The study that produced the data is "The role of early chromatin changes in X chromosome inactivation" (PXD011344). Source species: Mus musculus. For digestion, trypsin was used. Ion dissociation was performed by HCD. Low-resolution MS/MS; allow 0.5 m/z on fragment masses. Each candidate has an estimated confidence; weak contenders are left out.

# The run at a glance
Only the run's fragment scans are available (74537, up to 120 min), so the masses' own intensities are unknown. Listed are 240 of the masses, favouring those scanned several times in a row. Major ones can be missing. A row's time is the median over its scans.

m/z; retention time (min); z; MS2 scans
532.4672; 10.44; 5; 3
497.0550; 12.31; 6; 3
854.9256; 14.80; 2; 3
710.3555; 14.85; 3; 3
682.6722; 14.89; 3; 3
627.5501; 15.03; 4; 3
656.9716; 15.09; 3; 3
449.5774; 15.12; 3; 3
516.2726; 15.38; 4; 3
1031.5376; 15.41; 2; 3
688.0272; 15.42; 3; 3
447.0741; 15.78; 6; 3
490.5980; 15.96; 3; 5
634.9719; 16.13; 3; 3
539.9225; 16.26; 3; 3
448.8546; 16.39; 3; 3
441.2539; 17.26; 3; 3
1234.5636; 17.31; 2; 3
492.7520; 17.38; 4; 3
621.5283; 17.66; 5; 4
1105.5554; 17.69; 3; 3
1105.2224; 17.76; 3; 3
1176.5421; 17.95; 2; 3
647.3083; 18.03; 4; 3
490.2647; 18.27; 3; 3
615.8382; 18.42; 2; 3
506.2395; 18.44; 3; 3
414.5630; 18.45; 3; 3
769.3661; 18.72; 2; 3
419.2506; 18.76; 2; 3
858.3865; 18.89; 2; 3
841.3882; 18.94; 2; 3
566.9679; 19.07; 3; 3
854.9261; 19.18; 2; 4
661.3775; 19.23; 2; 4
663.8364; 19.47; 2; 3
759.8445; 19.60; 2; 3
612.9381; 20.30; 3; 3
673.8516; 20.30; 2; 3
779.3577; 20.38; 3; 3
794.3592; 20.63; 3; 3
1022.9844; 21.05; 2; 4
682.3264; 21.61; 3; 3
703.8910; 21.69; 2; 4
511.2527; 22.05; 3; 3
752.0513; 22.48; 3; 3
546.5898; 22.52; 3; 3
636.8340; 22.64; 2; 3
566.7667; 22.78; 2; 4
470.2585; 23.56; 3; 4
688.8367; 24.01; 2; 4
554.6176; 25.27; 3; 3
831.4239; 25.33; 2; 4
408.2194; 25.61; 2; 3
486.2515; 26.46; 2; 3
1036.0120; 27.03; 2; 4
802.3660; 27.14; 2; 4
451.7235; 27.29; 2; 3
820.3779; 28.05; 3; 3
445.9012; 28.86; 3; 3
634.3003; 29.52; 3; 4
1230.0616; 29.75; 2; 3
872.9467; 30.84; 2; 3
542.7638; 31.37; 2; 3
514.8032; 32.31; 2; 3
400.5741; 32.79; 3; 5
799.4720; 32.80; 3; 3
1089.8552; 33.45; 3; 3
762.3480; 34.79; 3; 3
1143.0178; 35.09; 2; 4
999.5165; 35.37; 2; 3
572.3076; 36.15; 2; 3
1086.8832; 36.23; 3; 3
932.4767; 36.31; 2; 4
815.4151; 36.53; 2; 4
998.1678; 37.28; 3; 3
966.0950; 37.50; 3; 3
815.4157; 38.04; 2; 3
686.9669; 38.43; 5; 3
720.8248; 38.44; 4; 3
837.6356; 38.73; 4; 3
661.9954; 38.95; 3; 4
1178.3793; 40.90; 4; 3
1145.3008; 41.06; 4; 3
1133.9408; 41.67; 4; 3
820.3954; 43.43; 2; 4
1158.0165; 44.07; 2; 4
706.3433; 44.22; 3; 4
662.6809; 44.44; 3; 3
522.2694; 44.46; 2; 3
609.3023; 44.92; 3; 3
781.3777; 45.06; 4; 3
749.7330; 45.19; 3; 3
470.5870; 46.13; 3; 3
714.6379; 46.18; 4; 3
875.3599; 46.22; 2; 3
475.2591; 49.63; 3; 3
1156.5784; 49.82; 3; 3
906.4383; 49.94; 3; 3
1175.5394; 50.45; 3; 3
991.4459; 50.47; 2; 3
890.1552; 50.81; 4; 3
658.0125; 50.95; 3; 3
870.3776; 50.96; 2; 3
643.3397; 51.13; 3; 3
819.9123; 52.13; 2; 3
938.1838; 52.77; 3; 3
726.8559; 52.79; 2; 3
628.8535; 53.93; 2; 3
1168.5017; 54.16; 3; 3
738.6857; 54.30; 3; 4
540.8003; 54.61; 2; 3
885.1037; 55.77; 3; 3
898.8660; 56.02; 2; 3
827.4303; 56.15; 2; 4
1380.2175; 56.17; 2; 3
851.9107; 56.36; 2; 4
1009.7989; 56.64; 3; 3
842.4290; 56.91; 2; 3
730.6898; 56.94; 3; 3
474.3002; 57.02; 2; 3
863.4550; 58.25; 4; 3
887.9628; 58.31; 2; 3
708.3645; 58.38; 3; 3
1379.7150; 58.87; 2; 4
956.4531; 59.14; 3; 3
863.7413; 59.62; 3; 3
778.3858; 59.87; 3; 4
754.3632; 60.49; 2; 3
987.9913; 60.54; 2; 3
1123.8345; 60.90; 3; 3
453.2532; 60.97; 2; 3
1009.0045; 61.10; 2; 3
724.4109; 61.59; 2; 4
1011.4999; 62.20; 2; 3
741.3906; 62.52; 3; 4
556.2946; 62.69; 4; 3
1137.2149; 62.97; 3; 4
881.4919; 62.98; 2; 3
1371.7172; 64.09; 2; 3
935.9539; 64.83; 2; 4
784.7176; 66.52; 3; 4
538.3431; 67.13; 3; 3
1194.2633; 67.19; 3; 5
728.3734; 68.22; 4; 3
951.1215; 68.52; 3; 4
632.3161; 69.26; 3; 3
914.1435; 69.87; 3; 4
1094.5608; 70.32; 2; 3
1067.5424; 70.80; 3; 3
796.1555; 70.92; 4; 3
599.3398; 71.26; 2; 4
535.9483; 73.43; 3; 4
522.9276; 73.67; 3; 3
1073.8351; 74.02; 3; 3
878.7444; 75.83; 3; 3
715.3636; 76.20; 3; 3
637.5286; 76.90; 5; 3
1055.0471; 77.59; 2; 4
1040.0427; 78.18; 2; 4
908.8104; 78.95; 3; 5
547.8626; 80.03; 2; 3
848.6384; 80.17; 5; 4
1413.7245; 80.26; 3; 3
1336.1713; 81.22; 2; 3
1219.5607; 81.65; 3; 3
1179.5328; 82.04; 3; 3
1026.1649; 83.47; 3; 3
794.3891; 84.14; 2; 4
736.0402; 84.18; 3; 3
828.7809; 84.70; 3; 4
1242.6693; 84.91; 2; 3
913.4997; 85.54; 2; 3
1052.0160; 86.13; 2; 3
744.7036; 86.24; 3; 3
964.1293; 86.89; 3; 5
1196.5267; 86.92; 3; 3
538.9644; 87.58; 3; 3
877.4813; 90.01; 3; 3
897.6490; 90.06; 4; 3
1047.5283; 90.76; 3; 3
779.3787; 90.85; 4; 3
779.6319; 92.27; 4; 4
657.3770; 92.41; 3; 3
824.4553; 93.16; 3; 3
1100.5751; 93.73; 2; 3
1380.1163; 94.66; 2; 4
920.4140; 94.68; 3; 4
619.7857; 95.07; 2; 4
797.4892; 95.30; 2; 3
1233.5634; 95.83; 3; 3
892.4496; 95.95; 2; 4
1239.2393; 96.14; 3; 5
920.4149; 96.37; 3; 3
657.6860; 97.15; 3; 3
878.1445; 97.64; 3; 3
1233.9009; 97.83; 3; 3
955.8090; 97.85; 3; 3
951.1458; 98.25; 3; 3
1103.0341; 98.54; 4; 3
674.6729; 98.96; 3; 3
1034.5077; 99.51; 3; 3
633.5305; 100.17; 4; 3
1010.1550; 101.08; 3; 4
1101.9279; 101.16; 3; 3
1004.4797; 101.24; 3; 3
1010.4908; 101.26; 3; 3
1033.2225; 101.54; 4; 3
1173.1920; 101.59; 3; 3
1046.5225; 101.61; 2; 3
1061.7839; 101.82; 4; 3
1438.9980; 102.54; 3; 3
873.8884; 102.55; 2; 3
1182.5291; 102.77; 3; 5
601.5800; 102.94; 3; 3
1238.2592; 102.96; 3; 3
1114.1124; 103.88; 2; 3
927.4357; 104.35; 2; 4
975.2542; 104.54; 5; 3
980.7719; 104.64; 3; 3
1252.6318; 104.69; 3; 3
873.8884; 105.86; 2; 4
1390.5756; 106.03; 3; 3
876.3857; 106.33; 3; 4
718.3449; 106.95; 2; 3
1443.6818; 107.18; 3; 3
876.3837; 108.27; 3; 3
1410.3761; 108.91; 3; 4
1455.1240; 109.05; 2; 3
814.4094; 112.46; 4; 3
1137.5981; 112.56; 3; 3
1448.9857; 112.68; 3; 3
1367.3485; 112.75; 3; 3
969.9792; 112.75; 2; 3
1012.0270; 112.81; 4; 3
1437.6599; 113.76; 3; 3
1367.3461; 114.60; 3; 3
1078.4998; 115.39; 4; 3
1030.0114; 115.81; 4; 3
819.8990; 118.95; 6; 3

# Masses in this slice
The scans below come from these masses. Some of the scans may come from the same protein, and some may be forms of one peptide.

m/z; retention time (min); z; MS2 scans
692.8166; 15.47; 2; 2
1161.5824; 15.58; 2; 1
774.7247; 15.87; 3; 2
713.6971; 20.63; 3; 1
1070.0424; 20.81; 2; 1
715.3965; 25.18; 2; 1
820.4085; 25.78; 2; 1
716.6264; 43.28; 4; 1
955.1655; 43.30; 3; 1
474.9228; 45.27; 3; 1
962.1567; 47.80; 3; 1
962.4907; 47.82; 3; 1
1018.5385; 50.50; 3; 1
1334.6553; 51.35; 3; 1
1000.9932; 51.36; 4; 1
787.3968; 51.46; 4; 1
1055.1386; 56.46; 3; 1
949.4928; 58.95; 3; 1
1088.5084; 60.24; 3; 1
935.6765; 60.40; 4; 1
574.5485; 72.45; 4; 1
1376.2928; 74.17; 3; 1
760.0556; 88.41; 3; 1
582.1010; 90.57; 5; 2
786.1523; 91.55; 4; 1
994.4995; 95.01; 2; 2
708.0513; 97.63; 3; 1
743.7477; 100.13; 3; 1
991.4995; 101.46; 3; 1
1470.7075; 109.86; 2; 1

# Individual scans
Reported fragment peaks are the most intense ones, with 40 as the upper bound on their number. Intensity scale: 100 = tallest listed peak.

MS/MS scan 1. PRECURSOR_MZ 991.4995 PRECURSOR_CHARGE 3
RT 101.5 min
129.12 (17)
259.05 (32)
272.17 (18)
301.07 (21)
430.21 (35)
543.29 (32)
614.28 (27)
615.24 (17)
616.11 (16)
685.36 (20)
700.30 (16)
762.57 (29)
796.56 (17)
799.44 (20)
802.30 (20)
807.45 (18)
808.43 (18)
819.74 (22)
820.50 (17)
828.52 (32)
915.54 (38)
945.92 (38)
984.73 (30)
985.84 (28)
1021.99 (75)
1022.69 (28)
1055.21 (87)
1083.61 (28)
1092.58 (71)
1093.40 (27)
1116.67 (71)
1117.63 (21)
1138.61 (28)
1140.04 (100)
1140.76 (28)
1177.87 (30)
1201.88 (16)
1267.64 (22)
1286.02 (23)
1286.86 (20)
Peptide candidates: {"RVSMILQSPAFCEELESMIQEQFKK as its M+1 isotope": 0.90}
From: Alpha-adducin (Add1, Q9QYC0)
Marked peaks: a1 or y1-H2O = 129.12, b6 = 700.30, b14++ = 796.56, y6 = 807.45, y13++ = 819.74, b7 = 828.52, b8 = 915.54, b10 = 1083.61, y9 = 1138.61, y10 = 1267.64

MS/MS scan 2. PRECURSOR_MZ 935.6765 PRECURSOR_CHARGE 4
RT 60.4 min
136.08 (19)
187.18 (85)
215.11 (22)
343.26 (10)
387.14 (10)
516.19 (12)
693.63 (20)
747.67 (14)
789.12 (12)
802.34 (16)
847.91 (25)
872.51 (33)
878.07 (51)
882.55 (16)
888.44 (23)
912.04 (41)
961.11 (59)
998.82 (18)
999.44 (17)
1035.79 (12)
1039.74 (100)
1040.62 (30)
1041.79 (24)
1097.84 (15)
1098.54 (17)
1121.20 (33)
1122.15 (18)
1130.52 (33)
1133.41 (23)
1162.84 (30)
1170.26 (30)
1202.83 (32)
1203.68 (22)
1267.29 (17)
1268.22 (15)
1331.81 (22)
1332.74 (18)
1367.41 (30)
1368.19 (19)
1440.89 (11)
Peptide candidates: {"TIQGSMELFAEEYYPSSDRNLQASHGSSEQYSK": 0.90}
From: Methylcytosine dioxygenase TET2 (Tet2, Q4JK59)
Marked peaks: imm. Y = 136.08, a2 = 187.18, b2 = 215.11, b3 = 343.26, y19+++ = 693.63, y21+++ = 802.34, y23+++ = 888.44, y24+++ = 912.04, y25+++ = 961.11, y26+++ = 998.82, y19++ = 1039.74, y20++ = 1121.20, y30+++ = 1133.41, y21++ = 1202.83, y22++ = 1267.29, y23++ = 1331.81, y24++ = 1367.41, y25++ = 1440.89

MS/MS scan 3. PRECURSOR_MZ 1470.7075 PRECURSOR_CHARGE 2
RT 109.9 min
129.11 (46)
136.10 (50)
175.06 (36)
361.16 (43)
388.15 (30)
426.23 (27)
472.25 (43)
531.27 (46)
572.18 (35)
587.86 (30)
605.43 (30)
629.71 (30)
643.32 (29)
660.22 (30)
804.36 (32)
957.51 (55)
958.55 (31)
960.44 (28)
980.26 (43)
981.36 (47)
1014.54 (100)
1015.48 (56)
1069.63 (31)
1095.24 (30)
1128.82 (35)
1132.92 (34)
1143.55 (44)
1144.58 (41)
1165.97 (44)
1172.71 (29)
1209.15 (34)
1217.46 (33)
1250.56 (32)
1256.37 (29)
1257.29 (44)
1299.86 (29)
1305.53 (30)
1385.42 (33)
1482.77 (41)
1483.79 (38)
Peptide candidates: {"SWGSQ[Deamidated]KEGPSLGGWPELEGPSLEGIWR": 0.90}
From: TRIO and F-actin-binding protein (Triobp, Q99KW3)
Marked peaks: y1 = 175.06, y2 = 361.16, y4 = 531.27, y5-NH3 = 643.32, y5 = 660.22, b7 = 804.36, y8 = 957.51, y8 isotope = 958.55, y9 = 1014.54, y9 isotope = 1015.48, y10 = 1143.55, y10 isotope = 1144.58, y24++ = 1305.53, y13 = 1482.77, y13 isotope = 1483.79

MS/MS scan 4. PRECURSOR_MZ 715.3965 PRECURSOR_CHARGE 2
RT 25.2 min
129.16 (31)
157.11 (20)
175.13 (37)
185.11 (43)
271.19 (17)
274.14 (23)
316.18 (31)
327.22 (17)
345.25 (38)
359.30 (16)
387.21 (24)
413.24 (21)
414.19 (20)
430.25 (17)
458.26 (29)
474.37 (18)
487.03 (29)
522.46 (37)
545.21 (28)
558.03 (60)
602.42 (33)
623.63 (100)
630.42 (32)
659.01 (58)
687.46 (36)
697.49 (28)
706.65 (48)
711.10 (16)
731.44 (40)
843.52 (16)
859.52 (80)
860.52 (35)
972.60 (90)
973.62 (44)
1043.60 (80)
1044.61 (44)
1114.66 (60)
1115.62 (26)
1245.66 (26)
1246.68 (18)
Peptide candidates: {"LAMAALQEKEAVR": 0.99}
From: TRIO and F-actin-binding protein (Triobp, Q99KW3)
Marked peaks: a2 or y1-H2O = 157.11, y1 = 175.13, b2 = 185.11, y2 = 274.14, b3 = 316.18, y3-H2O = 327.22, y3 = 345.25, a4 = 359.30, b4 = 387.21, a5 or y7++ = 430.25, b5 = 458.26, y4 = 474.37, y8++ = 487.03, y9++ = 522.46, y10++ = 558.03, y5 = 602.42, y11++ = 623.63, y12++ = 659.01, precursor-H2O++ = 706.65, y6 = 731.44, y7 = 859.52, y7 isotope = 860.52, y8 = 972.60, y8 isotope = 973.62, y9 = 1043.60, y9 isotope = 1044.61, y10 = 1114.66, y10 isotope = 1115.62, y11 = 1245.66, y11 isotope = 1246.68

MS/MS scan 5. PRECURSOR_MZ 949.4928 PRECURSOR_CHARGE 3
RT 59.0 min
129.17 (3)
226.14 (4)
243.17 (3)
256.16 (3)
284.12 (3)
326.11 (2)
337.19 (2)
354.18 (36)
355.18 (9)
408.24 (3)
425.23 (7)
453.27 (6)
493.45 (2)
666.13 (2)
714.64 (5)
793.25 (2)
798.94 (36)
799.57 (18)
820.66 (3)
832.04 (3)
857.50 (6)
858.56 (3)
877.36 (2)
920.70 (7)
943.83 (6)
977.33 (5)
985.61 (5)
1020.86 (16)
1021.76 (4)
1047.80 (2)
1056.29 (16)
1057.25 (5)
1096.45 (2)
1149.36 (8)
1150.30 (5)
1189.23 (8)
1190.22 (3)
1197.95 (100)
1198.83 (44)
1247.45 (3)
Peptide candidates: {"[Gln->pyro-Glu]-QNQVPWASISLRPTQGDKPQTSAPTR": 0.90}
From: TRIO and F-actin-binding protein (Triobp, Q99KW3)
Marked peaks: b2 = 226.14, a3 = 326.11, b3-NH3 = 337.19, b3 = 354.18, b3 isotope = 355.18, a4 = 425.23, b4 = 453.27, y9++ = 493.45, y22+++ = 798.94, y15++ = 820.66, y8 = 857.50, y8 isotope = 858.56, y17++ = 920.70, y18++ = 977.33, y9 = 985.61, y19++ = 1020.86, y20++ = 1056.29, y21++ = 1149.36, y22++ = 1197.95, y23++ = 1247.45

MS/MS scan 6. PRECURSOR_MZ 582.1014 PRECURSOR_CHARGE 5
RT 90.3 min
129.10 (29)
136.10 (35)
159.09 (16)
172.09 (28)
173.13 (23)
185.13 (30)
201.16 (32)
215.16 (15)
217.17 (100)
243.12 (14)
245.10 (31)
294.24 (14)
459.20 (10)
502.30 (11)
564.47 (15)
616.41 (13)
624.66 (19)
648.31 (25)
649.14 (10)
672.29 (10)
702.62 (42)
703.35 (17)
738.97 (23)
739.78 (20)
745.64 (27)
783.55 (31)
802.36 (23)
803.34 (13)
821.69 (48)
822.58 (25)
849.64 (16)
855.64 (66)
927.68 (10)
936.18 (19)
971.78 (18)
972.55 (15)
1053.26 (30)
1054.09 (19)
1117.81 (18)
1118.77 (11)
Peptide candidates: {"MLVTDLEYALDKKVEQDLWNHAFK": 0.90}
From: Nonsense-mediated mRNA decay factor SMG7 (Smg7, Q5RJH6)
Marked peaks: y1-H2O = 129.10, imm. Y = 136.10, imm. W = 159.09, a2 = 217.17, b2 = 245.10, y2 = 294.24, y4 = 502.30, y5 = 616.41, y15+++ = 624.66, y16+++ = 648.31, y17+++ or b18+++ = 702.62, y18+++ = 745.64, y19+++ = 783.55, y6 or b7 = 802.36, y20+++ or y13++ = 821.69, y15++ = 936.18, y16++ = 971.78, y17++ or b18++ = 1053.26, y18++ = 1117.81

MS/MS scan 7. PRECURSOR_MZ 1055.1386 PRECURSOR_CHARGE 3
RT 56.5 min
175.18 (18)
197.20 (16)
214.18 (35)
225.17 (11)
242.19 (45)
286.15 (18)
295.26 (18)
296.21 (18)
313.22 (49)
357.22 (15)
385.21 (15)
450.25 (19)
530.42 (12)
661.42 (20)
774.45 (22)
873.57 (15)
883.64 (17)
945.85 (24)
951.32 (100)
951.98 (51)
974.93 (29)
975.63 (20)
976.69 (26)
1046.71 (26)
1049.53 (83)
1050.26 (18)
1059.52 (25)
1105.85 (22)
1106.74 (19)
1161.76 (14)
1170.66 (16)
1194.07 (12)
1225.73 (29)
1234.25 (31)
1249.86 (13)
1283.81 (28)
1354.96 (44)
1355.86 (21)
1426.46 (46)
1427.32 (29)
Peptide candidates: {"QLAPGMVQQM[Oxidation]QSVCSDCNGE[Dehydrated]GEVINEKDR": 0.10, "QLAPGM[Oxidation]VQQMQSVCSDCNGE[Dehydrated]GEVINEKDR": 0.10, "QLAPGMVQQM[Oxidation]QSVCSD[Dehydrated]CNGEGEVINEKDR": 0.05}
From: DnaJ homolog subfamily A member 2 (Dnaja2, Q9QYJ0), if the peptide is right
Marked peaks (best match): y1 = 175.18, a2 = 214.18, b2-NH3 = 225.17, b2 = 242.19, b3-H2O = 295.26, b3-NH3 = 296.21, b3 = 313.22, b5-NH3 = 450.25, y9++ = 530.42, y5 = 661.42, y6 = 774.45, y7 = 873.57, y26+++ = 951.32, y27+++ = 974.93, precursor-H2O+++ = 1049.53, y9 = 1059.52, y20++ = 1105.85, y10 = 1170.66, y22++ = 1234.25, y23++ = 1283.81, y26++ = 1426.46

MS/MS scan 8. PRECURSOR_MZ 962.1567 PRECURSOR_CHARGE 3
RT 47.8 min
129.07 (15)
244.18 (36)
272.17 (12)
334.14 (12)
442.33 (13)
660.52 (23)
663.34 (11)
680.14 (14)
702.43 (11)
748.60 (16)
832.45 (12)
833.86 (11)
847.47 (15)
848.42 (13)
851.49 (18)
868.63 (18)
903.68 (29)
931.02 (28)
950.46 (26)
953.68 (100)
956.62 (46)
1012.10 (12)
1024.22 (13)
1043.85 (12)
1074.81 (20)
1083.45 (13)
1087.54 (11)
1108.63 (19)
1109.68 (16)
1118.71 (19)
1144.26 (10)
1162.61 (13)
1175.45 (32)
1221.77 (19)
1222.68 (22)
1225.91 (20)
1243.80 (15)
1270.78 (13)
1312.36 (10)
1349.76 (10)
Peptide candidates: {"DAFTTNSTLKPNVHHLATFSPYPTPK": 0.99}
From: Methylcytosine dioxygenase TET2 (Tet2, Q4JK59)
Marked peaks: y1-H2O = 129.07, y2 = 244.18, b3 = 334.14, y4 = 442.33, y12++ = 680.14, y6 = 702.43, y13++ = 748.60, b15++ = 832.45, y23+++ = 851.49, y16++ = 903.68, precursor-H2O+++ = 956.62, y18++ = 1024.22, y19++ = 1074.81, y10 = 1108.63, y10 isotope = 1109.68, y21++ = 1175.45, y11 = 1221.77, y22++ = 1225.91, b23++ = 1270.78, b24-H2O++ = 1312.36, y24++ = 1349.76

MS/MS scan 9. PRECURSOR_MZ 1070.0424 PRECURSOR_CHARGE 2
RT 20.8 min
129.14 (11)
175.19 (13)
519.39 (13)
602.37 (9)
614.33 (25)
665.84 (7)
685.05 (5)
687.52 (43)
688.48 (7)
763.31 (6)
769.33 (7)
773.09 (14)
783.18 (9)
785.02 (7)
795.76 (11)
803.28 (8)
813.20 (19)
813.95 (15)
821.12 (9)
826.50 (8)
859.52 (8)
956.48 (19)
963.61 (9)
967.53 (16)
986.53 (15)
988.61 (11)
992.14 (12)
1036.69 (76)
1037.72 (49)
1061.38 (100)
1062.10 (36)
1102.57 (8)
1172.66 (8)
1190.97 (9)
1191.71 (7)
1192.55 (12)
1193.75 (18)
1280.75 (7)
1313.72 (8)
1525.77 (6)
Peptide candidates: {"RGPTSDSHEALEKEVQSLR": 0.99}
From: TRIO and F-actin-binding protein (Triobp, Q99KW3)
Marked peaks: a1 = 129.14, y1 = 175.19, y5 = 602.37, b6 = 614.33, y13++ = 763.31, b14++ = 769.33, y14++ = 821.12, y7 = 859.52, y17++ = 963.61, b9 = 967.53, y8 = 988.61, y18++ = 992.14, precursor-H2O++ = 1061.38, y10 = 1172.66, b12 = 1280.75, y13 = 1525.77

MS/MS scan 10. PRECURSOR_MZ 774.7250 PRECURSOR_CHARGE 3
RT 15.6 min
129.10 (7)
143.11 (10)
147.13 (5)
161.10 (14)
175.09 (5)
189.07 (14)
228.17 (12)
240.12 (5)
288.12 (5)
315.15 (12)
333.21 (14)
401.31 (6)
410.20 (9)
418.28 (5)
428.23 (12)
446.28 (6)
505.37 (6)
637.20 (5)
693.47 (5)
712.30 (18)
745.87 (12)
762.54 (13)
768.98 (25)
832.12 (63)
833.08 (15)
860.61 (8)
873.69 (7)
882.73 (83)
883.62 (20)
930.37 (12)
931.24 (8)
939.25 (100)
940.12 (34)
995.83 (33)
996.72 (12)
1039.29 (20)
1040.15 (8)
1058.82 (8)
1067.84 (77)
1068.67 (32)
Peptide candidates: {"STGSLLTPSRSESEKQEATWK": 0.99}
From: Rho GTPase-activating protein 21 (Arhgap21, Q6DFV3)
Marked peaks: y1-H2O = 129.10, y1 = 147.13, a2 = 161.10, b2 = 189.07, b3-H2O = 228.17, b4-H2O or y2-H2O = 315.15, y2 or b4 = 333.21, a5 = 418.28, b5-H2O = 428.23, b5 = 446.28, y4 = 505.37, y19+++ = 712.30, y20+++ = 745.87, y6 = 762.54, precursor-H2O+++ = 768.98, y14++ = 832.12, y15++ = 882.73, y16++ = 939.25, y17++ or b19++ = 995.83, y18++ = 1039.29, y19++ = 1067.84

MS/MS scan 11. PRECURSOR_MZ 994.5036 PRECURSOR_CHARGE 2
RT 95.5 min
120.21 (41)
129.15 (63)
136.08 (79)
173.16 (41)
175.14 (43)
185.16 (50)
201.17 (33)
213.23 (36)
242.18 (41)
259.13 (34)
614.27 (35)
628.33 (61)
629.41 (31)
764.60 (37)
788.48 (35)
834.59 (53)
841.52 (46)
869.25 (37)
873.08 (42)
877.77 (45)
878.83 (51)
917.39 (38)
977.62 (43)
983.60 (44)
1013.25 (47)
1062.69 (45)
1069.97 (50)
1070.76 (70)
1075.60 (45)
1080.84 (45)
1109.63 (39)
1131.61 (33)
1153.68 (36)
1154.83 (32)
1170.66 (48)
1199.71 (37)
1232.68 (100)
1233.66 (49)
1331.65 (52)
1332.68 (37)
Peptide candidates: not identified

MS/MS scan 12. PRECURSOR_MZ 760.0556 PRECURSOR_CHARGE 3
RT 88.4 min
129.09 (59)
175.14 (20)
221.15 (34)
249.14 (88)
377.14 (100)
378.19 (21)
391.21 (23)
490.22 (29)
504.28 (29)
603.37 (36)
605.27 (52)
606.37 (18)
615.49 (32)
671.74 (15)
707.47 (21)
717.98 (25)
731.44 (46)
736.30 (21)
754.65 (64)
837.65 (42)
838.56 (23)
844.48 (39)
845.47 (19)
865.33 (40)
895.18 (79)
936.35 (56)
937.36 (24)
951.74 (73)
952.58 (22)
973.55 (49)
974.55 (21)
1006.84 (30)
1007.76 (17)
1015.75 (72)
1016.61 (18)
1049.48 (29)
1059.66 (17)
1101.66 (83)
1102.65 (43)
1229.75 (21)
Peptide candidates: {"[Gln->pyro-Glu]-QHQLDMEALKQELQVLSER": 0.99}
From: TRIO and F-actin-binding protein (Triobp, Q99KW3)
Marked peaks: y1 = 175.14, a2 = 221.15, b2 = 249.14, b3 = 377.14, b3 isotope = 378.19, y3 = 391.21, b4 = 490.22, y4 = 504.28, y5 = 603.37, b5 = 605.27, b5 isotope = 606.37, y10++ = 615.49, y12++ = 707.47, b12++ = 717.98, y6 = 731.44, b6 = 736.30, y14++ = 837.65, y7 = 844.48, y7 isotope = 845.47, b7 = 865.33, y15++ = 895.18, b8 = 936.35, b8 isotope = 937.36, y16++ = 951.74, y8 = 973.55, y8 isotope = 974.55, y17++ = 1015.75, b9 = 1049.48, y9 = 1101.66, y9 isotope = 1102.65, y10 = 1229.75

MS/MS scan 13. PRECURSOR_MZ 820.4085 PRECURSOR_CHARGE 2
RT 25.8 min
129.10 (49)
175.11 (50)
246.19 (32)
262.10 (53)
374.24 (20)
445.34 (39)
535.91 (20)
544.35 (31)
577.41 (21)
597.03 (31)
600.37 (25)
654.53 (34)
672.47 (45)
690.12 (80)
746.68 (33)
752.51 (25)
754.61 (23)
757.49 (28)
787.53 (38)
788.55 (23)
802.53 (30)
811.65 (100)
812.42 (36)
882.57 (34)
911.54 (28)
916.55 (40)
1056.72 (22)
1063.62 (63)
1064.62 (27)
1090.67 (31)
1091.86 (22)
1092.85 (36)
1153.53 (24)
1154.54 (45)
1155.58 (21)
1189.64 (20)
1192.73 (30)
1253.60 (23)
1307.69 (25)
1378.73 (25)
Peptide candidates: {"FNADEFEDKVAAKR": 0.99}
From: Large ribosomal subunit protein uL16-like (Rpl10l, P86048)
Marked peaks: y1 = 175.11, b2 = 262.10, y3 = 374.24, y4 = 445.34, y5 = 544.35, b5 = 577.41, y10++ = 597.03, y11++ or y6-H2O = 654.53, y6 = 672.47, y12++ = 690.12, y7 = 787.53, y7 isotope = 788.55, precursor-H2O++ = 811.65, y8 = 916.55, y9 = 1063.62, y9 isotope = 1064.62, y10 = 1192.73, y11 = 1307.69, y12 = 1378.73

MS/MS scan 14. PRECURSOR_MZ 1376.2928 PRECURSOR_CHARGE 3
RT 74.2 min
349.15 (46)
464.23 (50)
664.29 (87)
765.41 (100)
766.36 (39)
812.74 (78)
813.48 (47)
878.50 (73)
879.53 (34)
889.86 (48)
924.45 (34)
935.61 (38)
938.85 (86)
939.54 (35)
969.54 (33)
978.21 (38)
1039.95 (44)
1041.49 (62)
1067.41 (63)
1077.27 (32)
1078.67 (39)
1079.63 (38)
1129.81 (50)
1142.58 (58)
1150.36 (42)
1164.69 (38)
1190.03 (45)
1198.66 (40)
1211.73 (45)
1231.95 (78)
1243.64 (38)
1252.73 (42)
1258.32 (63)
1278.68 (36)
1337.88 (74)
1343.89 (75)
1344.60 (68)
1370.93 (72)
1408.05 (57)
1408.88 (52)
Peptide candidates: {"STS[Phospho]PETKHSEFLSIAGTTTSDYSTTSSTTYLTSLDSSR": 0.15, "STSPETKHSEFLS[Phospho]IAGTTTSDYSTTSSTTYLTSLDSSR": 0.10, "STSPETKHSEFLSIAGTTTS[Phospho]DYSTTSSTTYLTSLDSSR": 0.10, "STSPETKHSEFLSIAGTTTSDYS[Phospho]TTSSTTYLTSLDSSR": 0.05}
From: Rho GTPase-activating protein 21 (Arhgap21, Q6DFV3), if the peptide is right
Marked peaks (best match): y3 = 349.15, y4 = 464.23, y6 = 664.29, y7 = 765.41, y7 isotope = 766.36, y8 = 878.50, y8 isotope = 879.53, y17++ = 935.61, b18++ = 978.21, y9 = 1041.49, b21++ = 1129.81, y10 = 1142.58, y11 = 1243.64, precursor-H3PO4+++ = 1343.89

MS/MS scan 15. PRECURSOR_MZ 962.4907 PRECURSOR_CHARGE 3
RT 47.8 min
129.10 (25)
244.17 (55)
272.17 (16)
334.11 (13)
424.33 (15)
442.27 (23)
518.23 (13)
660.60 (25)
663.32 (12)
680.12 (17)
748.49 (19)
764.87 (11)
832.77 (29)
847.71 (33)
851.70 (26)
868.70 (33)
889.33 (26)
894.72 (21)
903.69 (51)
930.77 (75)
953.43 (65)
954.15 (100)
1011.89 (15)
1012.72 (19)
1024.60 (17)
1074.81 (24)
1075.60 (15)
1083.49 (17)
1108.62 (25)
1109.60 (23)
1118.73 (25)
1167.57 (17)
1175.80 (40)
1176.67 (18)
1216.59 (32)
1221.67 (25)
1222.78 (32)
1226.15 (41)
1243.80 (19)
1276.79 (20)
Against scan 8, this peptide measures about 1.00 Da heavier. Shared peaks include scan 8's y11, y12++, y13++, y16++, y18++, y21++, y22++ and y23+++.
Peptide candidates: {"DAFTTNSTLKPN[Deamidated]VHHLATFSPYPTPK": 0.75, "DAFTTN[Deamidated]STLKPNVHHLATFSPYPTPK": 0.10}
From: Methylcytosine dioxygenase TET2 (Tet2, Q4JK59)
Marked peaks (best match): y1-H2O = 129.10, y2 = 244.17, b3 = 334.11, y4-H2O = 424.33, y4 = 442.27, b5-H2O = 518.23, y12++ = 680.12, y13++ = 748.49, b14++ = 764.87, b15++ = 832.77, y23+++ = 851.70, b16++ = 889.33, y16++ = 903.69, y18++ = 1024.60, b20-H2O++ = 1083.49, y10 = 1108.62, y20++ = 1118.73, y21++ = 1175.80, y11 = 1221.67, b22++ = 1222.78, y22++ = 1226.15, y23++ = 1276.79

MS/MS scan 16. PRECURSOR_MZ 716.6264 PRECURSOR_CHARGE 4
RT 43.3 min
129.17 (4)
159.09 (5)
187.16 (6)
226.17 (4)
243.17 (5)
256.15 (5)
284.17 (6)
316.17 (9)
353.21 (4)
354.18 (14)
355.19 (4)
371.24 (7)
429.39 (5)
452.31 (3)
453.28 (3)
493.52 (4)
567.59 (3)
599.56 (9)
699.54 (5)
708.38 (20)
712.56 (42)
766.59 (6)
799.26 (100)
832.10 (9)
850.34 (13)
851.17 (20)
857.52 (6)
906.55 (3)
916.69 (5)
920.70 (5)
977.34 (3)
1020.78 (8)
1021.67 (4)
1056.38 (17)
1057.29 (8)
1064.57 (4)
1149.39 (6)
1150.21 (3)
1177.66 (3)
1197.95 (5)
Compared with scan 5, the neutral mass is about 17.02 Da heavier. Shared peaks include scan 5's y8, y9++, y17++, y18++, y19++, y20++, y21++ and y22++. Moved by the same mass: that scan's b2 to 243.17, b3 to 371.24.
Peptide candidates: {"QNQVPWASISLRPTQGDKPQTSAPTR": 0.90}
From: TRIO and F-actin-binding protein (Triobp, Q99KW3)
Marked peaks: imm. W = 159.09, y3++ = 187.16, b2-NH3 = 226.17, b2 = 243.17, b3-H2O = 353.21, b3-NH3 = 354.18, b3 = 371.24, y8++ = 429.39, b4-H2O = 452.31, b4-NH3 = 453.28, y9++ = 493.52, precursor-H2O++++ = 712.56, y21+++ = 766.59, y23+++ = 832.10, y8 = 857.52, y17++ = 920.70, y18++ = 977.34, y19++ = 1020.78, y20++ = 1056.38, y21++ = 1149.39, y22++ = 1197.95

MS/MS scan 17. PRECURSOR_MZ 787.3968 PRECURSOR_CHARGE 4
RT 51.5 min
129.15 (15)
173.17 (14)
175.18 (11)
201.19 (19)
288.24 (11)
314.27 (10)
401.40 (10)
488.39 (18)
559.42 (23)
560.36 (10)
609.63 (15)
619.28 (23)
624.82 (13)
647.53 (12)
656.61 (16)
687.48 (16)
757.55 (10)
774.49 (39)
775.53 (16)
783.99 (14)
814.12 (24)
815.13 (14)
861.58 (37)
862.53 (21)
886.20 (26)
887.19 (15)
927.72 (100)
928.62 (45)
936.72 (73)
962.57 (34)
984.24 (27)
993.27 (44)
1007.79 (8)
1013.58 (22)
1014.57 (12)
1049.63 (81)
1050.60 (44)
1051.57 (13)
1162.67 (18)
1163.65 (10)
Peptide candidates: {"SLLTQKPHCEETGSDSGTLLSTSSQASLLR": 0.99}
From: Rho GTPase-activating protein 21 (Arhgap21, Q6DFV3)
Marked peaks: a2 = 173.17, y1 = 175.18, b2 = 201.19, y2 = 288.24, b3 = 314.27, y3 = 401.40, y4 = 488.39, y5 = 559.42, y5 isotope = 560.36, b18+++ or b11-H2O++ = 624.82, y6 = 687.48, y7 = 774.49, y7 isotope = 775.53, b15++ = 814.12, y8 = 861.58, y8 isotope = 862.53, b17++ = 886.20, b18-H2O++ = 927.72, b18++ = 936.72, y9 = 962.57, b19-H2O++ = 984.24, b19++ = 993.27, y10 = 1049.63, y10 isotope = 1050.60, y11 = 1162.67, y11 isotope = 1163.65

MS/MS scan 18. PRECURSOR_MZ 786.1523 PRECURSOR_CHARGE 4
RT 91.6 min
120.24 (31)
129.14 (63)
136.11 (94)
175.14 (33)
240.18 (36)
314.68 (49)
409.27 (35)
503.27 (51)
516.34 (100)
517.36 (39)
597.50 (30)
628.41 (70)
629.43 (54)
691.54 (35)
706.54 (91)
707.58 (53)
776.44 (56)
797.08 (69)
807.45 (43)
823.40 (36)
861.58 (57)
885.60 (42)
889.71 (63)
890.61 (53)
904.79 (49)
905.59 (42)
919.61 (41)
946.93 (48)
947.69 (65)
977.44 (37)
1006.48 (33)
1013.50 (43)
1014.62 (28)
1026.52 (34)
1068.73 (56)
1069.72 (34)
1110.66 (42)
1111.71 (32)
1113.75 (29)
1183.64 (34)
Peptide candidates: {"NVRNDWLDLRVPIWDQDTQ[Deamidated]FLPGSQK": 0.20, "NVRNDWLDLRVPIWDQDTQFLPGSQK as its M+1 isotope": 0.10}
From: WD repeat-containing protein 74 (Wdr74, Q8VCG3), if the peptide is right
Marked peaks (best match): imm. F = 120.24, y1-H2O = 129.14, y5 = 516.34, y5 isotope = 517.36, y6 = 629.43, b11++ = 691.54, y7 = 776.44, b14++ = 889.71, b15++ = 946.93, y9 = 1006.48, b8 = 1013.50, b8 isotope = 1014.62, b17++ = 1068.73, y19-H2O++ = 1113.75, b19++ = 1183.64

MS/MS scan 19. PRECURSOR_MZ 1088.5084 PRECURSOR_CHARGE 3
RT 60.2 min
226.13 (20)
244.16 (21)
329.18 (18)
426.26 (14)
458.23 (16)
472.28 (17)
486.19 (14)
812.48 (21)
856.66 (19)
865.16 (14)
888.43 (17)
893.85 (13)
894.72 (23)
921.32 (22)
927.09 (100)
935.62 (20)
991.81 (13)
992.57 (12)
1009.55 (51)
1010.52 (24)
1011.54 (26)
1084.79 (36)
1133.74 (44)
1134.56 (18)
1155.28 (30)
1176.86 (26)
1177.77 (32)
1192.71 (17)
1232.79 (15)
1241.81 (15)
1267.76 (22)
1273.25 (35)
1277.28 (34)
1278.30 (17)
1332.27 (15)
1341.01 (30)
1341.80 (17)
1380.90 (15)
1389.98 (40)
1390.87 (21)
Peptide candidates: {"GEGLEPQAESPSVLGTPISTHS[Phospho]PPSQQPEAR": 0.55, "GEGLEPQAESPSVLGTPIS[Phospho]THSPPSQQPEAR": 0.10, "GEGLEPQAESPSVLGTPISTHSPPS[Phospho]QQPEAR": 0.05, "GEGLEPQAESPSVLGTPIST[Phospho]HSPPSQQPEAR": 0.05}
From: Rho GTPase-activating protein 21 (Arhgap21, Q6DFV3), if the peptide is right
Marked peaks (best match): b3-H2O = 226.13, b3 = 244.16, a4 = 329.18, a5 = 458.23, y4 = 472.28, b5 = 486.19, y15++ = 856.66, y26+++ = 927.09, y17++ = 935.62, y9 = 1009.55, y9 isotope = 1010.52, y21-H3PO4++ or y20++ = 1084.79, y21++ = 1133.74, y23-H3PO4++ = 1192.71, y23-H2O++ = 1232.79, y23++ = 1241.81, y24++ = 1277.28, y26-H3PO4++ or y25++ = 1341.01, y26-H2O++ = 1380.90, y26++ = 1389.98

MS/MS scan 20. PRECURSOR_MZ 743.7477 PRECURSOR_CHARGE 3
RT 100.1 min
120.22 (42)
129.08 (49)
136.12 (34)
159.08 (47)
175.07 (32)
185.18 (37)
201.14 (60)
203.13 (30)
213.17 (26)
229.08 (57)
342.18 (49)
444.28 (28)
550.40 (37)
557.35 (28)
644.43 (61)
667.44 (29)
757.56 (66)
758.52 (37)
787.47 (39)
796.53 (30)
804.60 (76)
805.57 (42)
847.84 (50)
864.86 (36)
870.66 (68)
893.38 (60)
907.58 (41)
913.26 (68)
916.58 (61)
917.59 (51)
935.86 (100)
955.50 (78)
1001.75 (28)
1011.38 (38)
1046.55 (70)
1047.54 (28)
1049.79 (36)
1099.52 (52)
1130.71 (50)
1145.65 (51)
Peptide candidates: {"MPGDRPALFNPYLLSLGVLR": 0.90}
From: TRIO and F-actin-binding protein (Triobp, Q99KW3)
Marked peaks: imm. F = 120.22, imm. Y = 136.12, y1 = 175.07, a2 = 201.14, b2 = 229.08, y4 = 444.28, b10++ = 550.40, y5 = 557.35, y6 = 644.43, y7 = 757.56, y7 isotope = 758.52, y8 = 870.66, b16++ = 893.38, y19++ = 1049.79, b10 = 1099.52, y10 = 1130.71

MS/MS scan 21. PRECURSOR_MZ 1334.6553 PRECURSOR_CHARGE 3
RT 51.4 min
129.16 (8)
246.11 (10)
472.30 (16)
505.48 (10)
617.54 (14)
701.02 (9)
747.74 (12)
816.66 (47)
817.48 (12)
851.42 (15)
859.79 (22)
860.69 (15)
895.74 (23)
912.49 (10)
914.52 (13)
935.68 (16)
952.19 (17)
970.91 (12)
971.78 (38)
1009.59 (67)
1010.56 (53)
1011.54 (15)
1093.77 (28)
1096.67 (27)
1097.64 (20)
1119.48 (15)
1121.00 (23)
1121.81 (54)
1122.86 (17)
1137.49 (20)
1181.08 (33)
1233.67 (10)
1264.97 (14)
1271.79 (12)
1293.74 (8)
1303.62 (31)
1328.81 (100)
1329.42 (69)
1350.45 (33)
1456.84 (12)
Peptide candidates: {"TSASDLSRGEGLEPQAESPSVLGTPISTHSPPSQQPEAR as its M+1 isotope": 0.85}
From: Rho GTPase-activating protein 21 (Arhgap21, Q6DFV3)
Marked peaks: y2 = 246.11, y4 = 472.30, y9++ = 505.48, y11++ = 617.54, b14++ = 701.02, y15++ = 816.66, y17++ = 895.74, y8 = 912.49, y18++ = 952.19, y9 = 1009.59, y9 isotope = 1010.56, y21++ = 1093.77, y10 = 1096.67, y10 isotope = 1097.64, y34+++ = 1181.08, y11 = 1233.67, y37+++ = 1271.79, b13 = 1303.62, precursor-H2O+++ = 1328.81

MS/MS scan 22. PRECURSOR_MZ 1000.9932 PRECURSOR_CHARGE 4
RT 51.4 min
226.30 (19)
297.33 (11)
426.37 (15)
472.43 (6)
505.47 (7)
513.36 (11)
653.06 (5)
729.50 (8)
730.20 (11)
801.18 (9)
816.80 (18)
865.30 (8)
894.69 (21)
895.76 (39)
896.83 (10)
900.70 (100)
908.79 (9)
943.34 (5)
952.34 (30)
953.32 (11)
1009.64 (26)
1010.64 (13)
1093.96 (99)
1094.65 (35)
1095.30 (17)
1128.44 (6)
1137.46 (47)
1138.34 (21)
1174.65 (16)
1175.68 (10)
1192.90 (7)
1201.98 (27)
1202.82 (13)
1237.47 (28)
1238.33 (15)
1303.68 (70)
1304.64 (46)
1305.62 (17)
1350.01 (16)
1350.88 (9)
Peptide candidates: {"TSASDLSRGEGLEPQAESPSVLGTPISTHSPPSQQPEAR": 0.90}
From: Rho GTPase-activating protein 21 (Arhgap21, Q6DFV3)
Marked peaks: y4 = 472.43, y9++ = 505.47, y21+++ = 729.50, y15++ = 816.80, b17++ = 865.30, y17++ = 895.76, b18++ = 908.79, y27+++ = 943.34, y18++ = 952.34, y9 = 1009.64, y9 isotope = 1010.64, y21++ = 1093.96, y22++ = 1137.46, b12 = 1174.65, b12 isotope = 1175.68, y23-H2O++ = 1192.90, y23++ = 1201.98, y24++ = 1237.47, b13 = 1303.68, b13 isotope = 1304.64, y26++ = 1350.01

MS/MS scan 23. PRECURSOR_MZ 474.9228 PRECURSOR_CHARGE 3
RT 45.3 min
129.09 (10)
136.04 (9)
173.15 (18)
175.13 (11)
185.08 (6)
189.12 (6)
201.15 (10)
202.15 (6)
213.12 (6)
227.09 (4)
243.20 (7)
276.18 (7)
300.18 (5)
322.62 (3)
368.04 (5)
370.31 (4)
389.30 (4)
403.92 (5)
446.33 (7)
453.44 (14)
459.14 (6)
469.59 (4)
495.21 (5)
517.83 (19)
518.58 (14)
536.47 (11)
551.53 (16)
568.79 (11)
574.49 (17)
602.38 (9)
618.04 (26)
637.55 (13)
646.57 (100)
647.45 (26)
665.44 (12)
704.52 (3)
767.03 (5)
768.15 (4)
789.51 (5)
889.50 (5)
Peptide candidates: {"MGSIEVLQSFRR": 0.99}
From: Methylcytosine dioxygenase TET2 (Tet2, Q4JK59)
Marked peaks: y1 = 175.13, b2 = 189.12, b3 = 276.18, b6-H2O++ = 300.18, b4 = 389.30, y6++ = 403.92, y7++ = 453.44, y8++ = 517.83, y9++ = 574.49, y10++ = 618.04, y11-H2O++ = 637.55, y11++ = 646.57, y6-NH3 = 789.51

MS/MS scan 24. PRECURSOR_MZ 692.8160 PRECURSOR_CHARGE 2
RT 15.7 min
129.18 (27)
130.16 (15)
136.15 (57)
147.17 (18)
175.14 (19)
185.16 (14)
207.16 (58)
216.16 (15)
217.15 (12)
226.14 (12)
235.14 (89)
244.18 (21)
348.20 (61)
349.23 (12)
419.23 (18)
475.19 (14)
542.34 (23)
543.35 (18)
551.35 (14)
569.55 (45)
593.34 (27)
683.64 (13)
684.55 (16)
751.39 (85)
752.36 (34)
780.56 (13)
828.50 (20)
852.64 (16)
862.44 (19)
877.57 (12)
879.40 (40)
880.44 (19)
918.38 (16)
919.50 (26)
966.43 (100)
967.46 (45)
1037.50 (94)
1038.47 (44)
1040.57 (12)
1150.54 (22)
Peptide candidates: {"SFIASQGTGNSCGR": 0.99}
From: TRIO and F-actin-binding protein (Triobp, Q99KW3)
Marked peaks: y1 = 175.14, a2 = 207.16, b2 = 235.14, b3 = 348.20, b4 = 419.23, y6 = 593.34, precursor-H2O++ = 683.64, y8 = 751.39, y8 isotope = 752.36, y9-NH3 = 862.44, y9 = 879.40, y9 isotope = 880.44, y10 = 966.43, y10 isotope = 967.46, y11 = 1037.50, y11 isotope = 1038.47, y12 = 1150.54

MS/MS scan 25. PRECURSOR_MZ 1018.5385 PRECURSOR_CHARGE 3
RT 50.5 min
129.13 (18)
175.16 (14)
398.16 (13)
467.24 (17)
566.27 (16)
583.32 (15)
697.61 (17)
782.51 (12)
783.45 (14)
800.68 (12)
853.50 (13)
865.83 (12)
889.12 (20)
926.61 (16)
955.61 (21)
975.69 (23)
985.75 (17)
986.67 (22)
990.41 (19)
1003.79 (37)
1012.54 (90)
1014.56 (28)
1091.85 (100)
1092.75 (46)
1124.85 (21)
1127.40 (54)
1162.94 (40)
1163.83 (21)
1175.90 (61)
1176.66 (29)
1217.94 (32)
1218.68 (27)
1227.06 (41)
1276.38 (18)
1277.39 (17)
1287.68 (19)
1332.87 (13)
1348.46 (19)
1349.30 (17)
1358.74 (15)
Peptide candidates: {"QTQGSVQAAPGWIELKAPNLHEALHQTK as its M+1 isotope": 0.90}
From: Methylcytosine dioxygenase TET2 (Tet2, Q4JK59)
Marked peaks: y1-H2O = 129.13, b4-NH3 = 398.16, b6-H2O = 583.32, y6 = 697.61, b8-H2O = 782.51, b8-NH3 = 783.45, y14++ = 800.68, b9-H2O = 853.50, y27+++ = 975.69, precursor-H2O+++ = 1012.54, y17++ = 1014.56, y19++ = 1091.85, y20++ = 1127.40, y21++ = 1162.94, y22-H2O++ = 1217.94, y22++ = 1227.06, y23++ = 1276.38, y11 = 1287.68, y25++ = 1348.46, y12 = 1358.74

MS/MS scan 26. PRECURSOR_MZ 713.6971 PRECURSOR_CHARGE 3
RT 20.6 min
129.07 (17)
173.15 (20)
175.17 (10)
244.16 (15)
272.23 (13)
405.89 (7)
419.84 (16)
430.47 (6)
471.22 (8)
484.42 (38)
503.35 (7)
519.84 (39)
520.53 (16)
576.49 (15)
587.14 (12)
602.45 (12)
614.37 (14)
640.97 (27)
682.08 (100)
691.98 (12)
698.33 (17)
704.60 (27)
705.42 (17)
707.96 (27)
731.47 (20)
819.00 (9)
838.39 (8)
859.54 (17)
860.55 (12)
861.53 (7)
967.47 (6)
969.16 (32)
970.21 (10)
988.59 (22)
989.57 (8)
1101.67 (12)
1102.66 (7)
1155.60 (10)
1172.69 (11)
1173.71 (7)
Same neutral mass as scan 9, in a different charge state and at about the same time. Recurring here: scan 9's b6, b9, y1, y5, y7, y8 and y10.
Peptide candidates: {"RGPTSDSHEALEKEVQSLR": 0.99}
From: TRIO and F-actin-binding protein (Triobp, Q99KW3)
Marked peaks: a1 = 129.07, y1 = 175.17, b8++ = 419.84, y7++ = 430.47, a5 = 471.22, b9++ = 484.42, y4 = 503.35, b10++ = 519.84, b11++ = 576.49, y10++ = 587.14, y5 = 602.45, b6 = 614.37, b12++ = 640.97, precursor-H2O+++ = 707.96, y6 = 731.47, b15++ = 819.00, b8 = 838.39, y7 = 859.54, b9 = 967.47, y8 = 988.59, y8 isotope = 989.57, y9 = 1101.67, y9 isotope = 1102.66, y10 = 1172.69, y10 isotope = 1173.71

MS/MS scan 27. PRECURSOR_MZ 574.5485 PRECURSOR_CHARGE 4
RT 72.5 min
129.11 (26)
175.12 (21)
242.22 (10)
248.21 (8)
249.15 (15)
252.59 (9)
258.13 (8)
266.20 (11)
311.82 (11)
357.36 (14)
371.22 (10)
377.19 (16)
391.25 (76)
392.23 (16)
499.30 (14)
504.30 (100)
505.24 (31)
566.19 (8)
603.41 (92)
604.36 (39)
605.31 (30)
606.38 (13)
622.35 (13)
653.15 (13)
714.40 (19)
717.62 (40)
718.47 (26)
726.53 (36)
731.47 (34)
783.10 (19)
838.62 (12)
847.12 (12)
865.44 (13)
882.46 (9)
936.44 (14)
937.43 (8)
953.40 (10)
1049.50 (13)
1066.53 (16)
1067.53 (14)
Against scan 12, the neutral mass is about 17.02 Da heavier. The peaks in common include that scan's y1, y3, y4, y5 and y6. Moved by the same mass: scan 12's b2 to 266.20, b5 to 622.35, b7 to 882.46, b8 to 953.40, b9 to 1066.53.
Peptide candidates: {"QHQLDMEALKQELQVLSER": 0.99}
From: TRIO and F-actin-binding protein (Triobp, Q99KW3)
Marked peaks: y1 = 175.12, b2-H2O = 248.21, b2-NH3 = 249.15, y4++ = 252.59, b2 = 266.20, b5++ = 311.82, b3-NH3 or b6++ = 377.19, y3 = 391.25, y3 isotope = 392.23, y4 = 504.30, y4 isotope = 505.24, y5 = 603.41, y5 isotope = 604.36, b5 = 622.35, y6-NH3 = 714.40, b12-H2O++ = 717.62, b12++ = 726.53, y6 = 731.47, b13++ = 783.10, b14++ = 847.12, b7-NH3 = 865.44, b7 = 882.46, b8-NH3 = 936.44, b8-NH3 isotope = 937.43, b8 = 953.40, b9-NH3 = 1049.50, b9 = 1066.53, b9 isotope = 1067.53

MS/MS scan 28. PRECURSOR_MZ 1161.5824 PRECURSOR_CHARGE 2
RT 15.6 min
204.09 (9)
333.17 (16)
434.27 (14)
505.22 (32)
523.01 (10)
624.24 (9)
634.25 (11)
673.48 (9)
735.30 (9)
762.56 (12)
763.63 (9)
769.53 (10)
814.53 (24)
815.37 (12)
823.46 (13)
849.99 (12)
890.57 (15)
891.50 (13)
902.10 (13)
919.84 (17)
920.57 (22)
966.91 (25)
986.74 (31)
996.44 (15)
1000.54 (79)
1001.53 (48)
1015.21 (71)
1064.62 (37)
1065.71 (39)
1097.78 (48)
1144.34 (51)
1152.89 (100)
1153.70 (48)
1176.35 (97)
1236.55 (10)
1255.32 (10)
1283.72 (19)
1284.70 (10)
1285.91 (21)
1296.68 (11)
Peptide candidates: {"STGSLLTPSRSESEKQEATWK": 0.90}
From: Rho GTPase-activating protein 21 (Arhgap21, Q6DFV3)
Marked peaks: b4 or y2 = 333.17, y3 = 434.27, y4 = 505.22, y5 = 634.25, y6 = 762.56, y7 = 890.57, y17-H2O++ or b19-H2O++ = 986.74, b10 = 1000.54, b10 isotope = 1001.53, precursor-H2O++ = 1152.89

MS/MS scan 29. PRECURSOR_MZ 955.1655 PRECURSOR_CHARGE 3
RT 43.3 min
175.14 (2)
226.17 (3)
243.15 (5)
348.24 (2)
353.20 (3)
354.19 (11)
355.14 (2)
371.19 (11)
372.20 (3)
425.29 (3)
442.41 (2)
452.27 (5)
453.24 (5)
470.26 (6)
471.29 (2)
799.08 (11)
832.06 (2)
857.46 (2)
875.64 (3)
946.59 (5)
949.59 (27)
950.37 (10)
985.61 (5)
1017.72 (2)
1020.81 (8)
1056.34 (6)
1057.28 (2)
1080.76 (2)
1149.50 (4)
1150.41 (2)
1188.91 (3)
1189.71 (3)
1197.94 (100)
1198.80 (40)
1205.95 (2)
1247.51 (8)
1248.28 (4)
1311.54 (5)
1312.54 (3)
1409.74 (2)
Same neutral mass as scan 16, at another charge and at about the same time. Shared peaks include scan 16's b2, b3, y8, y19++, y20++, y21++ and y22++.
Peptide candidates: {"QNQVPWASISLRPTQGDKPQTSAPTR": 0.90}
From: TRIO and F-actin-binding protein (Triobp, Q99KW3)
Marked peaks: y1 = 175.14, b2-NH3 = 226.17, b2 = 243.15, b3-H2O = 353.20, b3-NH3 = 354.19, b3 = 371.19, b3 isotope = 372.20, b4-H2O = 452.27, b4 = 470.26, b4 isotope = 471.29, y22+++ = 799.08, y8 = 857.46, precursor-H2O+++ = 949.59, y9 = 985.61, y19++ = 1020.81, y20++ = 1056.34, y21++ = 1149.50, y22++ = 1197.94, y23++ = 1247.51, y24++ = 1311.54

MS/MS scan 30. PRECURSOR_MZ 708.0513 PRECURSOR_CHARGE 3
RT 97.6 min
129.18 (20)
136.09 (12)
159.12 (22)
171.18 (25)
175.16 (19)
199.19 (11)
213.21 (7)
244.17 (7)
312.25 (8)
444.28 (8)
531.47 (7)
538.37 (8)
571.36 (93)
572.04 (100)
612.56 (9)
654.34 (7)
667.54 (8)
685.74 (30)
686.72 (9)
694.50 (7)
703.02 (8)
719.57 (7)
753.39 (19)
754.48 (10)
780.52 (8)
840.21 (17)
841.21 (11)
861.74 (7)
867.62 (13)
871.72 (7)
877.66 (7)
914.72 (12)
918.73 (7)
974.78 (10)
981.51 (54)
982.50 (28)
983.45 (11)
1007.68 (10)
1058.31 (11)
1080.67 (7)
Peptide candidates: {"SAERPPDLDWRDLLGLLR": 0.90}
From: TRIO and F-actin-binding protein (Triobp, Q99KW3)
Marked peaks: y1 = 175.16, b4 = 444.28, y5 or y9++ = 571.36, y15+++ or b16+++ = 612.56, y6-NH3 = 667.54, y11++ = 685.74, b7 = 753.39, b7 isotope = 754.48, y14++ = 840.21, b15++ = 861.74, b17++ = 974.78, b9 = 981.51

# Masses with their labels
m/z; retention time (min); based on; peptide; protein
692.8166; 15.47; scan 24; SFIASQGTGNSCGR; Triobp
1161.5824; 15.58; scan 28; STGSLLTPSRSESEKQEATWK; Arhgap21
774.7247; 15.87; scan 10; STGSLLTPSRSESEKQEATWK; Arhgap21
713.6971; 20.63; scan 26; RGPTSDSHEALEKEVQSLR; Triobp
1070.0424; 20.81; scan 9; RGPTSDSHEALEKEVQSLR; Triobp
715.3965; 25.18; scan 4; LAMAALQEKEAVR; Triobp
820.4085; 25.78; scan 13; FNADEFEDKVAAKR; Rpl10l
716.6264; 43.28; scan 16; QNQVPWASISLRPTQGDKPQTSAPTR; Triobp
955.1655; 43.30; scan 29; QNQVPWASISLRPTQGDKPQTSAPTR; Triobp
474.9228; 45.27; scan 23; MGSIEVLQSFRR; Tet2
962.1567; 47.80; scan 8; DAFTTNSTLKPNVHHLATFSPYPTPK; Tet2
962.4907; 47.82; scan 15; DAFTTNSTLKPN[Deamidated]VHHLATFSPYPTPK (site uncertain); Tet2
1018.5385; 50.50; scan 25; QTQGSVQAAPGWIELKAPNLHEALHQTK as its M+1 isotope; Tet2
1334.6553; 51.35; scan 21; TSASDLSRGEGLEPQAESPSVLGTPISTHSPPSQQPEAR as its M+1 isotope; Arhgap21
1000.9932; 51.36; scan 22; TSASDLSRGEGLEPQAESPSVLGTPISTHSPPSQQPEAR; Arhgap21
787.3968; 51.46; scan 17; SLLTQKPHCEETGSDSGTLLSTSSQASLLR; Arhgap21
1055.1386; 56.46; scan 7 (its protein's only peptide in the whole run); QLAPGMVQQM[Oxidation]QSVCSDCNGE[Dehydrated]GEVINEKDR (only a guess); Dnaja2, if the peptide is right (rests on one peptide)
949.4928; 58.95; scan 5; [Gln->pyro-Glu]-QNQVPWASISLRPTQGDKPQTSAPTR; Triobp
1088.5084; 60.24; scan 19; GEGLEPQAESPSVLGTPISTHS[Phospho]PPSQQPEAR (uncertain); Arhgap21, if the peptide is right
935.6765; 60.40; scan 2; TIQGSMELFAEEYYPSSDRNLQASHGSSEQYSK; Tet2
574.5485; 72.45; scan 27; QHQLDMEALKQELQVLSER; Triobp
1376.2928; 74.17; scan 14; STS[Phospho]PETKHSEFLSIAGTTTSDYSTTSSTTYLTSLDSSR (only a guess); Arhgap21, if the peptide is right
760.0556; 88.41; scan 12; [Gln->pyro-Glu]-QHQLDMEALKQELQVLSER; Triobp
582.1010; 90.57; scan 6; MLVTDLEYALDKKVEQDLWNHAFK; Smg7
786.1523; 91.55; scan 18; NVRNDWLDLRVPIWDQDTQ[Deamidated]FLPGSQK (only a guess); Wdr74, if the peptide is right
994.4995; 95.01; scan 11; no label; -
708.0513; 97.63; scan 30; SAERPPDLDWRDLLGLLR; Triobp
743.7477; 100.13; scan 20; MPGDRPALFNPYLLSLGVLR; Triobp
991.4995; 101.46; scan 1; RVSMILQSPAFCEELESMIQEQFKK as its M+1 isotope; Add1
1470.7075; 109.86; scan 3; SWGSQ[Deamidated]KEGPSLGGWPELEGPSLEGIWR; Triobp

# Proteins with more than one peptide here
- Scans 2, 8, 15, 23 and 25: 4 peptides of Methylcytosine dioxygenase TET2 (Tet2, Q4JK59). These scans cover residues 323-355, 513-540, 1354-1365 and 1628-1653 of its 1912 residues.
- Scans 3, 4, 5, 9, 12, 16, 20, 24, 26, 27, 29 and 30: 8 peptides of TRIO and F-actin-binding protein (Triobp, Q99KW3). These scans cover residues 602-627, 1109-1135, 1218-1235, 1414-1433, 1708-1726, 1840-1858, 1910-1923 and 1997-2009 of its 2014 residues.
- Scans 10, 17, 21, 22 and 28: 3 peptides of Rho GTPase-activating protein 21 (Arhgap21, Q6DFV3). These scans cover residues 1518-1547, 1729-1749 and 1847-1885 of its 1945 residues. Scans 14 and 19 may belong here too.